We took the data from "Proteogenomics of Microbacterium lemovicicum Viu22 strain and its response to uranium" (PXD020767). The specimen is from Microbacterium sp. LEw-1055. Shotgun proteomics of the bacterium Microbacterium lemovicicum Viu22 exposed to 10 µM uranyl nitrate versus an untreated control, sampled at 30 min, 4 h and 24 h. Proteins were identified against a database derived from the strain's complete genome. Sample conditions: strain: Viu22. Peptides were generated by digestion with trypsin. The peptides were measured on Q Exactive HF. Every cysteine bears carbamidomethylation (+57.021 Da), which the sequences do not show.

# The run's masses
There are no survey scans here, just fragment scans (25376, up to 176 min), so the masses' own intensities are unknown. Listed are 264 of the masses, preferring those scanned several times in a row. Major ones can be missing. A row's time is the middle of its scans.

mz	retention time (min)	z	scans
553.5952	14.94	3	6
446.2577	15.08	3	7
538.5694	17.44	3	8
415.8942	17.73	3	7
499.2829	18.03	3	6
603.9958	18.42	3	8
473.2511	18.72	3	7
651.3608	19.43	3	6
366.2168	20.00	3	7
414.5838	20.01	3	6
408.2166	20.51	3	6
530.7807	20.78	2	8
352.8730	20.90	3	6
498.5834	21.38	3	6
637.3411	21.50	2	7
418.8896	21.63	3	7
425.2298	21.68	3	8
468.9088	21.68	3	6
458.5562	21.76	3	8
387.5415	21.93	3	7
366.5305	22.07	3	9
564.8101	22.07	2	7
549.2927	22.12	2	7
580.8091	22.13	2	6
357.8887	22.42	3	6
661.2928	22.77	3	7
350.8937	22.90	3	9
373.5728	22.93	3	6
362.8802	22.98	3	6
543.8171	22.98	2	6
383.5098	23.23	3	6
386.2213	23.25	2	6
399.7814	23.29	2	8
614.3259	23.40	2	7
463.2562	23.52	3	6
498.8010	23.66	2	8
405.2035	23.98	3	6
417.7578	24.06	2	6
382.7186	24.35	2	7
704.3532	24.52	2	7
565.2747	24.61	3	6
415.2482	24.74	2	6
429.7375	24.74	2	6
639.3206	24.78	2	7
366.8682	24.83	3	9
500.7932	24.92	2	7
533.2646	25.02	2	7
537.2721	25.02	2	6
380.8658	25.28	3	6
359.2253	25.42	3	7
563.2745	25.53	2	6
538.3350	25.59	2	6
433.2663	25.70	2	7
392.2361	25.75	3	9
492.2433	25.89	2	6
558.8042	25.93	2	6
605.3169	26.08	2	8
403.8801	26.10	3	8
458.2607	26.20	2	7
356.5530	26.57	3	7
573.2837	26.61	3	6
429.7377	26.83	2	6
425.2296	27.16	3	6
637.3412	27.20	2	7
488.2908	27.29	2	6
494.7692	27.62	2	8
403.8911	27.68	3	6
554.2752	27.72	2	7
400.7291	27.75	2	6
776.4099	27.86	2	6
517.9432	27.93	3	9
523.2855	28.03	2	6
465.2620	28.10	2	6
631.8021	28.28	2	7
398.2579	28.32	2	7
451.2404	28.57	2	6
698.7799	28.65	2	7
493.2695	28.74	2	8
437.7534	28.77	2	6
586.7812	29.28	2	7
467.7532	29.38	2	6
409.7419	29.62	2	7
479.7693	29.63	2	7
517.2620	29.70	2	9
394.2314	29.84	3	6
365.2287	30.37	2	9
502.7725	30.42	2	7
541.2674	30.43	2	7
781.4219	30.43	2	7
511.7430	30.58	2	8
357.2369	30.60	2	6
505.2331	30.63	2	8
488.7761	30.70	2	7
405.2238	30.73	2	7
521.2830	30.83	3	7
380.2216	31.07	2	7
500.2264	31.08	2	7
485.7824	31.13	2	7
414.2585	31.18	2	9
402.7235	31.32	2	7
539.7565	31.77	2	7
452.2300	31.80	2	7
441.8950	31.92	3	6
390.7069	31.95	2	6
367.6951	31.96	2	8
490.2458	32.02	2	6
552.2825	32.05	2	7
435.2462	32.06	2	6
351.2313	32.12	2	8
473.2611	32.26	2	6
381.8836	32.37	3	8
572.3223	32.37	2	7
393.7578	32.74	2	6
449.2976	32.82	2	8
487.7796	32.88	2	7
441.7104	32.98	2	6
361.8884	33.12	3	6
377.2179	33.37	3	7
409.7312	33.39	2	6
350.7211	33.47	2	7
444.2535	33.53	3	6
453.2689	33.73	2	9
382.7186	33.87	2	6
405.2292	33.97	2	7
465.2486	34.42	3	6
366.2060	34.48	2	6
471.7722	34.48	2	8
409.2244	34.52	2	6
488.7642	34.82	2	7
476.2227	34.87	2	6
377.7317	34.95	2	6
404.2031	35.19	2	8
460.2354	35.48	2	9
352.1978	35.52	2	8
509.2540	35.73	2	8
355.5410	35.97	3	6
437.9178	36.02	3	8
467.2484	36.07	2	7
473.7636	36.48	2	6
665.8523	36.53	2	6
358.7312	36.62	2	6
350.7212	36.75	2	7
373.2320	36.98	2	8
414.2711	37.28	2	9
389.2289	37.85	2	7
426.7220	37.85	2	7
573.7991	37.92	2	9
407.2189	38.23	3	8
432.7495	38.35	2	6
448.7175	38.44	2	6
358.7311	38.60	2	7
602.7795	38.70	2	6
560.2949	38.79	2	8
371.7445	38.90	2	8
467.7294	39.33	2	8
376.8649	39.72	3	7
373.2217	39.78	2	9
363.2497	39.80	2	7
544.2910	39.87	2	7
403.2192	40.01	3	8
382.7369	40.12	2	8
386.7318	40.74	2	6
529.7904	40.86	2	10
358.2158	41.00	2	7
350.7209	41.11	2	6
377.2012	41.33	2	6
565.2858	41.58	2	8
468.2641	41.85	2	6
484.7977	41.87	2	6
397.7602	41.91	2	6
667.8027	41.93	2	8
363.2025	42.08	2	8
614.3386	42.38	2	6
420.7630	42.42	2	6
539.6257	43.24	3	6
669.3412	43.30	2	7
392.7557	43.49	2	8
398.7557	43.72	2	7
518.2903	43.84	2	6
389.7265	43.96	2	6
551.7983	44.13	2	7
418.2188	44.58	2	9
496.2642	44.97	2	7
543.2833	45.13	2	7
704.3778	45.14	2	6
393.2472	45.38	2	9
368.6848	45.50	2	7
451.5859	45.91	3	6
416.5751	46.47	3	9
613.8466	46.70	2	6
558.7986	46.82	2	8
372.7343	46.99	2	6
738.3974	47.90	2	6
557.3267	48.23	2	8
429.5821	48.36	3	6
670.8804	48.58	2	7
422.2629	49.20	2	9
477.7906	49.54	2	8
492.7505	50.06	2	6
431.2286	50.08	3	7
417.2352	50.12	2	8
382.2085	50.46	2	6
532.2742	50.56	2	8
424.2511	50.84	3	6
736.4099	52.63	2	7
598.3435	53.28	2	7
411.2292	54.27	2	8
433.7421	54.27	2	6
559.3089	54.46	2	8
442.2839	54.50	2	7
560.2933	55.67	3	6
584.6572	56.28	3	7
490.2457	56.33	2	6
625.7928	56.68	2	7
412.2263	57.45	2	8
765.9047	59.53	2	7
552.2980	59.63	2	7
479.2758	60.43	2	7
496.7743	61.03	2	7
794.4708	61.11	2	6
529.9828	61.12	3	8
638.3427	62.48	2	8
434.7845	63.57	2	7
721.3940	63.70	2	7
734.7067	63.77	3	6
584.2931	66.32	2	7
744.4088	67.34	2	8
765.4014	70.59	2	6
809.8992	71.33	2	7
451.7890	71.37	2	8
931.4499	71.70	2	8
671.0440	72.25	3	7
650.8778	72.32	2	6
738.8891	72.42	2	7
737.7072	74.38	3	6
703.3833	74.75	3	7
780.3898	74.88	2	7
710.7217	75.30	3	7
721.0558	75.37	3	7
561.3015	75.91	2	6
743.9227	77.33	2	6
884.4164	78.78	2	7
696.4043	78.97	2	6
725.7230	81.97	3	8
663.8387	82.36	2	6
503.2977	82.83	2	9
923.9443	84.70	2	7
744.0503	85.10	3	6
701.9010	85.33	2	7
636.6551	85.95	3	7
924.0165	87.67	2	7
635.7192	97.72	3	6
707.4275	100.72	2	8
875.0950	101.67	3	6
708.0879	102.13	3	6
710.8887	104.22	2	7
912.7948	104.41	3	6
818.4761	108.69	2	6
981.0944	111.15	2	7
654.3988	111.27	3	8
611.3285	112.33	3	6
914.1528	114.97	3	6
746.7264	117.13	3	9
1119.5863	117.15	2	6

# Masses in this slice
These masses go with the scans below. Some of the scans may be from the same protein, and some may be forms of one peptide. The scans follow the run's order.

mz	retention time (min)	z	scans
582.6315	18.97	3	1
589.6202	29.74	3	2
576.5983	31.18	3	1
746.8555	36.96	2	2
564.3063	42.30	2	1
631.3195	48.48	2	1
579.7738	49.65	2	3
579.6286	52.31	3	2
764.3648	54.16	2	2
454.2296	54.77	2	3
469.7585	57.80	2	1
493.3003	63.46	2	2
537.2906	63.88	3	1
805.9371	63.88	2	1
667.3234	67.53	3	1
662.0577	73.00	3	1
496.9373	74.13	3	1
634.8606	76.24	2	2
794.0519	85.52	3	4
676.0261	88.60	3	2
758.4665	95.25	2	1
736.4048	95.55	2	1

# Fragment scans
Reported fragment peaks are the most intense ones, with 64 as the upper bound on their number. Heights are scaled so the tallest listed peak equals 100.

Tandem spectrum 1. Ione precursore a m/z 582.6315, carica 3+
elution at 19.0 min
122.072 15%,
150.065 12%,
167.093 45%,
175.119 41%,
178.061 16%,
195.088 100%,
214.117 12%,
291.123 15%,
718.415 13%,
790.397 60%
Suggested sequence: GHNPLRDPEDGRLNR (0.60); anything else (0.40)
Interpreted peaks:
  175.119 y1
  195.088 b2
  790.397 b7
  291.123 b3-H2O
  167.093 a2

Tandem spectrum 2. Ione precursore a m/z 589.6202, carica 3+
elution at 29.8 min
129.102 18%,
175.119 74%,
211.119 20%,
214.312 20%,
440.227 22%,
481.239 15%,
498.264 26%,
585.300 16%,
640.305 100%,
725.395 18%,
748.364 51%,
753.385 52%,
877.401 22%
Suggested sequence: ARPDAEIHEYSPPER (0.99)
Interpreted peaks:
  175.119 y1
  498.264 y4
  585.300 y5
  748.364 y6
  877.401 y7
  440.227 b4
  640.305 b6
  753.385 b7
  481.239 y4-NH3
  211.119 b2-NH3
  725.395 a7

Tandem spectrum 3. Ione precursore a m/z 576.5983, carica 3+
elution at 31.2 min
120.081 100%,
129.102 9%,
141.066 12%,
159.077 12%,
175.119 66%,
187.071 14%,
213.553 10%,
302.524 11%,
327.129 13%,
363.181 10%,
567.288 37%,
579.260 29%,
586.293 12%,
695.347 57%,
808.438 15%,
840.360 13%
Suggested sequence: RLDSNTGGSGGFSEGMR (0.90)
Interpreted peaks:
  175.119 y1
  363.181 y3
  579.260 y5
  840.360 y8
  586.293 b5
  141.066 internal-TG-H2O
  159.077 internal-TG
  187.071 internal-EG
  120.081 imm F

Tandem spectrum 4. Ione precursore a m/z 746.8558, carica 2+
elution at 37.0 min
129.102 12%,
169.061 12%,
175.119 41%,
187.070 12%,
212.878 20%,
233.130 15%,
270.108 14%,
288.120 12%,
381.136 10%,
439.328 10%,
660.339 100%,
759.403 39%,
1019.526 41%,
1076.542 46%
Suggested sequence: EGTEGPYVGNGGSIR (0.99)
From: 3-isopropylmalate dehydrogenase (NS220_18495, A0A147ENJ7, Microbacterium testaceum)
Interpreted peaks:
  175.119 y1
  660.339 y7
  759.403 y8
  1019.526 y10
  1076.542 y11
  187.070 b2
  288.120 b3
  169.061 b2-H2O
  270.108 b3-H2O

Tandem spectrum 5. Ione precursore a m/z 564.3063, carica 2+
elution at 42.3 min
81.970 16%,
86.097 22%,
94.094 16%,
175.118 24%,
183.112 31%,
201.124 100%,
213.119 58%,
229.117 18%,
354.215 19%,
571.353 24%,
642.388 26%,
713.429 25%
Suggested sequence: EVADAASIPVR (0.99)
Interpreted peaks:
  175.118 y1
  571.353 y5
  642.388 y6
  713.429 y7
  229.117 b2
  354.215 y3-NH3
  201.124 a2
  86.097 imm L/I

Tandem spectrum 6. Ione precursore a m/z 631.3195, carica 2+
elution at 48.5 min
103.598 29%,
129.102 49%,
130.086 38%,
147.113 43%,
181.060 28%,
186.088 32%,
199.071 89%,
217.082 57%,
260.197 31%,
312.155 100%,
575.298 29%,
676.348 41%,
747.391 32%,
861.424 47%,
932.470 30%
Suggested sequence: ESLANATADELK (0.99)
Interpreted peaks:
  147.113 y1
  260.197 y2
  575.298 y5
  676.348 y6
  747.391 y7
  861.424 y8
  932.470 y9
  217.082 b2
  129.102 y1-H2O
  130.086 y1-NH3
  199.071 b2-H2O
  312.155 b3-H2O
  186.088 internal-AN

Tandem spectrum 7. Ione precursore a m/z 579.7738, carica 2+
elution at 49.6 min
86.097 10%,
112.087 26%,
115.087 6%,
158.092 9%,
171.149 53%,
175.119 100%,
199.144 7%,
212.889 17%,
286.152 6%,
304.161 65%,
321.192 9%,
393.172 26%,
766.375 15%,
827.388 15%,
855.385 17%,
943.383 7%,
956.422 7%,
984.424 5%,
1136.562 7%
Suggested sequence: VVGDVFSEER and a sodium ion in place of a proton (+21.982 Da), position not fixed by the fragments (0.40); anything else (0.60)
Interpreted peaks:
  175.119 y1
  304.161 y2
  766.375 y6
  199.144 b2
  393.172 b4
  855.385 b8
  984.424 b9
  158.092 y1-NH3
  286.152 y2-H2O
  943.383 y8-NH3
  171.149 a2
  827.388 a8
  112.087 imm R-NH3

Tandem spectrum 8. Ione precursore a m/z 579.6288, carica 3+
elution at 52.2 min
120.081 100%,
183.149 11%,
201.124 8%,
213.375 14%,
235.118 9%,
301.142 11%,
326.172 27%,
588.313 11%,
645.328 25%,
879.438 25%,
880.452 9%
Suggested sequence: FGQPLDLSPHGPATSGR (0.60); anything else (0.40)
Interpreted peaks:
  588.313 y6
  645.328 y7
  879.438 y9
  201.124 internal-LS
  235.118 internal-PH
  326.172 internal-PLD
  120.081 imm F

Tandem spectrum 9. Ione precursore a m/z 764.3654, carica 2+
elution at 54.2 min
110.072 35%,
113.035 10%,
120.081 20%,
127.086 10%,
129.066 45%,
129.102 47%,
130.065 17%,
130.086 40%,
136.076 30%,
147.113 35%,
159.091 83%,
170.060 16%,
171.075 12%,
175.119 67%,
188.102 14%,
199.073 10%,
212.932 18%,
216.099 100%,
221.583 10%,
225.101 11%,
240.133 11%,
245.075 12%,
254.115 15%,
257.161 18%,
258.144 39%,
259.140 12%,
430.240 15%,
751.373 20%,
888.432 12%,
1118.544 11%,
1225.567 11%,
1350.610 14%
Suggested sequence: unassigned

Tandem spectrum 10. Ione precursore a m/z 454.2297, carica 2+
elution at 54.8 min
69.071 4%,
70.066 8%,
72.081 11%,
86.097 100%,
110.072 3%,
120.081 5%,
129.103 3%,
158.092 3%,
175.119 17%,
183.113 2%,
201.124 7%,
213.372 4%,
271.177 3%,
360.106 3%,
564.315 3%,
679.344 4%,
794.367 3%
Suggested sequence: IDDEFLR (0.99)
Interpreted peaks:
  175.119 y1
  564.315 y4
  679.344 y5
  794.367 y6
  158.092 y1-NH3
  271.177 y2-NH3
  201.124 a2
  360.106 internal-DDE
  86.097 imm L/I
  120.081 imm F

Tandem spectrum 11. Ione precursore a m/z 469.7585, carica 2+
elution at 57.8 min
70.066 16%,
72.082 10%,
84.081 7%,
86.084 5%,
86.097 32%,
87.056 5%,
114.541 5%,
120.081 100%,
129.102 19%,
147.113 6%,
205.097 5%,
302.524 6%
Suggested sequence: FGNLVFNK (0.90)
Interpreted peaks:
  147.113 y1
  205.097 b2
  129.102 y1-H2O
  72.082 imm V
  84.081 imm K-NH3
  86.097 imm L/I
  87.056 imm N
  120.081 imm F

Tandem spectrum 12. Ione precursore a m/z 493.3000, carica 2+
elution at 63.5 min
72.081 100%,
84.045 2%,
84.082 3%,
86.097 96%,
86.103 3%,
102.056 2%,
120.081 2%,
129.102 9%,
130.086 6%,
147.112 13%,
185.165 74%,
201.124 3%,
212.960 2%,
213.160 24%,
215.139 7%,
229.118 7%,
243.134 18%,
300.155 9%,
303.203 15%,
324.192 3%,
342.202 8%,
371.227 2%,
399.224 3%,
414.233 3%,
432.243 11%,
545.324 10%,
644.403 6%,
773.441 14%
Suggested sequence: VLEVLEGVK (0.99)
Interpreted peaks:
  147.112 y1
  303.203 y3
  432.243 y4
  545.324 y5
  644.403 y6
  773.441 y7
  213.160 b2
  342.202 b3
  129.102 y1-H2O
  130.086 y1-NH3
  414.233 y4-H2O
  324.192 b3-H2O
  185.165 a2
  201.124 internal-EV-CO
  215.139 internal-LE-CO
  229.118 internal-EV
  243.134 internal-LE
  300.155 internal-LEG
  399.224 internal-VLEG
  72.081 imm V
  84.045 imm E-H2O
  84.082 imm K-NH3
  86.097 imm L/I
  102.056 imm E

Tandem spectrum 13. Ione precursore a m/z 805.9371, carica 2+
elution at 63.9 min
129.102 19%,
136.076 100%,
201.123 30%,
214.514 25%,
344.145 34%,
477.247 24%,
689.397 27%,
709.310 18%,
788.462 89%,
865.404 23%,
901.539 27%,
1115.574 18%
Suggested sequence: VEDIDHIVLVGGSTR isolated at M+1 (0.90)
Interpreted peaks:
  477.247 y5
  689.397 y7
  788.462 y8
  901.539 y9
  344.145 b3
  709.310 b6
  201.123 a2

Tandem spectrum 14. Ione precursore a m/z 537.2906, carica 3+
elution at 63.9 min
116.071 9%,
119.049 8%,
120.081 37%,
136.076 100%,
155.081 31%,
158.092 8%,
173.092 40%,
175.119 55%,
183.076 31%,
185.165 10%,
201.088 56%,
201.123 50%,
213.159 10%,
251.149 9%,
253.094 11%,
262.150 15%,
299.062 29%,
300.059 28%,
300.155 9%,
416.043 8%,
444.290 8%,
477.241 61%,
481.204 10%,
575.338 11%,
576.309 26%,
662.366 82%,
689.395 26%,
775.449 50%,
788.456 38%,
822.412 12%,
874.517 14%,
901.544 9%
Suggested sequence: VEDIDHIVLVGGSTR (0.90)
Interpreted peaks:
  175.119 y1
  477.241 y5
  576.309 y6
  689.395 y7
  788.456 y8
  901.544 y9
  158.092 y1-NH3
  201.123 a2
  481.204 internal-DIDH
Likely co-fragmented peptide: EAVISMGIVR [z=2] - b2 201.088, b3 300.155, y4 444.290, y6 662.366, y7 775.449, y8 874.517

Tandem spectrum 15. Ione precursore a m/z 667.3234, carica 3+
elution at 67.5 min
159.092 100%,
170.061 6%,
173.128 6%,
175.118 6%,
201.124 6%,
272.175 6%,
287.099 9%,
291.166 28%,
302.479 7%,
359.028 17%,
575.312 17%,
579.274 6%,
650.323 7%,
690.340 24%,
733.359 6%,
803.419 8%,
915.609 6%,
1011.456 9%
Suggested sequence: AIAHEGATMEWIDGNIGSK (0.90)
Interpreted peaks:
  291.166 y3
  575.312 y6
  690.340 y7
  803.419 y8
  650.323 b7
  1011.456 b10
  733.359 b8-H2O
  287.099 internal-DGN
  159.092 imm W

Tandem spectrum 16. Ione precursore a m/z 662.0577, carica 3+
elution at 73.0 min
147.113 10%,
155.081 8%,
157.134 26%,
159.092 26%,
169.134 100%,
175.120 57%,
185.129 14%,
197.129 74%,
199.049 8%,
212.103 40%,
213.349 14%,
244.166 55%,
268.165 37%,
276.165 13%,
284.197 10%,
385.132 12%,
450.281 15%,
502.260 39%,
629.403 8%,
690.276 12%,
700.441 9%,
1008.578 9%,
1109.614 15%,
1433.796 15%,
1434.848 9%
Suggested sequence: VPVAIAPNLTTTLKDFKR (0.90)
Interpreted peaks:
  175.120 y1
  450.281 y3
  1008.578 y8
  1109.614 y9
  1433.796 y12
  197.129 b2
  169.134 a2
  157.134 internal-AI-CO
  185.129 internal-AI
  212.103 internal-PN
  268.165 internal-PVA
  284.197 internal-VAI

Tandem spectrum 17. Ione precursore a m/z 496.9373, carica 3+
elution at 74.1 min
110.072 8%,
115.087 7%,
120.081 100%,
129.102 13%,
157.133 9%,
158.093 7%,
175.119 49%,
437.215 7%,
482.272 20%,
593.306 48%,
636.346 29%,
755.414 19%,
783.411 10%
Suggested sequence: RVPEPGFIGVFDR (0.70); RLPDPGFIGVFDR (0.30)
More than one sequence is compatible with the scan.
Interpreted peaks for the leading candidate:
  175.119 y1
  437.215 y3
  593.306 y5
  482.272 b4
  636.346 b6
  783.411 b7
  158.093 y1-NH3
  120.081 b2-NH3++
  755.414 a7

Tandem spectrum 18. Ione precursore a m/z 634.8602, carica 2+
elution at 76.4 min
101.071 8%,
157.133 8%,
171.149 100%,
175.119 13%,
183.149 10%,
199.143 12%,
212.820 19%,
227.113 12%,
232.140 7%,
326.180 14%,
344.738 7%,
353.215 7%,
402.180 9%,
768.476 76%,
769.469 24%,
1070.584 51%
Suggested sequence: VVGGGMPLAALAGR (0.90)
Interpreted peaks:
  175.119 y1
  232.140 y2
  768.476 y8
  1070.584 y12
  199.143 b2
  171.149 a2

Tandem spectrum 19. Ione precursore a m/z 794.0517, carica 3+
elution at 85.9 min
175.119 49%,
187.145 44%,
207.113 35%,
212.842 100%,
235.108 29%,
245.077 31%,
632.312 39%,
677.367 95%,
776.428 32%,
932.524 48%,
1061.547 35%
Suggested sequence: YGREMRYASGFEGVVPYIER isolated at M+1 (0.90)
Interpreted peaks:
  175.119 y1
  677.367 y5
  776.428 y6
  932.524 y8
  1061.547 y9
  207.113 internal-YA-CO
  235.108 internal-YA

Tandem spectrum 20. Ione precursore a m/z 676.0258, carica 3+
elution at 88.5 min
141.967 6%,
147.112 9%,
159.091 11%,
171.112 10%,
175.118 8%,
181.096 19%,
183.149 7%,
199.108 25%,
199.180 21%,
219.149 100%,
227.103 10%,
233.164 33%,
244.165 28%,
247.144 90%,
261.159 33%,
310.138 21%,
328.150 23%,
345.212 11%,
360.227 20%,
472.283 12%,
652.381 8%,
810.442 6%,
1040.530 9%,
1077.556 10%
Suggested sequence: FVILPTEWTEASGHLTPK (0.90)
Interpreted peaks:
  147.112 y1
  244.165 y2
  345.212 y3
  652.381 y6
  810.442 y8
  1040.530 y10
  247.144 b2
  360.227 b3
  219.149 a2
  171.112 internal-PT-CO
  181.096 internal-PT-H2O
  199.108 internal-PT
  310.138 internal-PTE-H2O
  328.150 internal-PTE
  159.091 imm W

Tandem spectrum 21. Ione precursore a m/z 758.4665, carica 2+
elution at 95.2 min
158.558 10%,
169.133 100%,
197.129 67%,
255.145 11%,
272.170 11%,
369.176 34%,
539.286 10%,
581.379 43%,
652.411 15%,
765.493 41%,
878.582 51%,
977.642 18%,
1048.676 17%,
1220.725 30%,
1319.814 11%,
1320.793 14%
Suggested sequence: VPVGDAVLLAPVIPR (0.99)
Interpreted peaks:
  272.170 y2
  581.379 y5
  652.411 y6
  765.493 y7
  878.582 y8
  977.642 y9
  1048.676 y10
  1220.725 y12
  1319.814 y13
  197.129 b2
  539.286 b6
  255.145 y2-NH3
  169.133 a2
  369.176 internal-PVGD

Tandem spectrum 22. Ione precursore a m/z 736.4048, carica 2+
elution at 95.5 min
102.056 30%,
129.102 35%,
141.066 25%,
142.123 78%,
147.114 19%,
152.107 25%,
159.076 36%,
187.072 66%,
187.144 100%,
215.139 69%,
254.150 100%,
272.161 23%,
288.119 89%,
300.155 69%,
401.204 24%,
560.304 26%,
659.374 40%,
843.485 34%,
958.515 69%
Suggested sequence: LTGELDAIVDNIAK (0.99)
Interpreted peaks:
  147.114 y1
  560.304 y5
  659.374 y6
  843.485 y8
  958.515 y9
  215.139 b2
  272.161 b3
  401.204 b4
  129.102 y1-H2O
  254.150 b3-H2O
  187.144 a2
  141.066 internal-TG-H2O
  159.076 internal-TG
  187.072 internal-GE
  288.119 internal-TGE
  300.155 internal-GEL
  102.056 imm E

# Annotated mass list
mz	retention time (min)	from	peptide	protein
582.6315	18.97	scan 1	GHNPLRDPEDGRLNR (uncertain)	-
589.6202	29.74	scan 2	ARPDAEIHEYSPPER	-
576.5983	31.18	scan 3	RLDSNTGGSGGFSEGMR	-
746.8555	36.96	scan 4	EGTEGPYVGNGGSIR	3-isopropylmalate dehydrogenase (A0A147ENJ7)
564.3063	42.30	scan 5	EVADAASIPVR	-
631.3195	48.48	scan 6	ESLANATADELK	-
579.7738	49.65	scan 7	VVGDVFSEER plus a sodium ion in place of a proton (+21.982 Da), site not determined (only a guess)	-
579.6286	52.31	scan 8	FGQPLDLSPHGPATSGR (uncertain)	-
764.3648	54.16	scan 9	unknown	-
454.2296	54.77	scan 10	IDDEFLR	-
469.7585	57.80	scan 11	FGNLVFNK	-
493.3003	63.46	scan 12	VLEVLEGVK	-
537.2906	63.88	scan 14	VEDIDHIVLVGGSTR	-
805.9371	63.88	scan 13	VEDIDHIVLVGGSTR isolated at M+1	-
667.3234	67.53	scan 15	AIAHEGATMEWIDGNIGSK	-
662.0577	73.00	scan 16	VPVAIAPNLTTTLKDFKR	-
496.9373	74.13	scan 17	RVPEPGFIGVFDR (uncertain)	-
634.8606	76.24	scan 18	VVGGGMPLAALAGR	-
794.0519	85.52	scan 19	YGREMRYASGFEGVVPYIER isolated at M+1	-
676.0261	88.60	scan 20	FVILPTEWTEASGHLTPK	-
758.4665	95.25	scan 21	VPVGDAVLLAPVIPR	-
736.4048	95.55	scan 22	LTGELDAIVDNIAK	-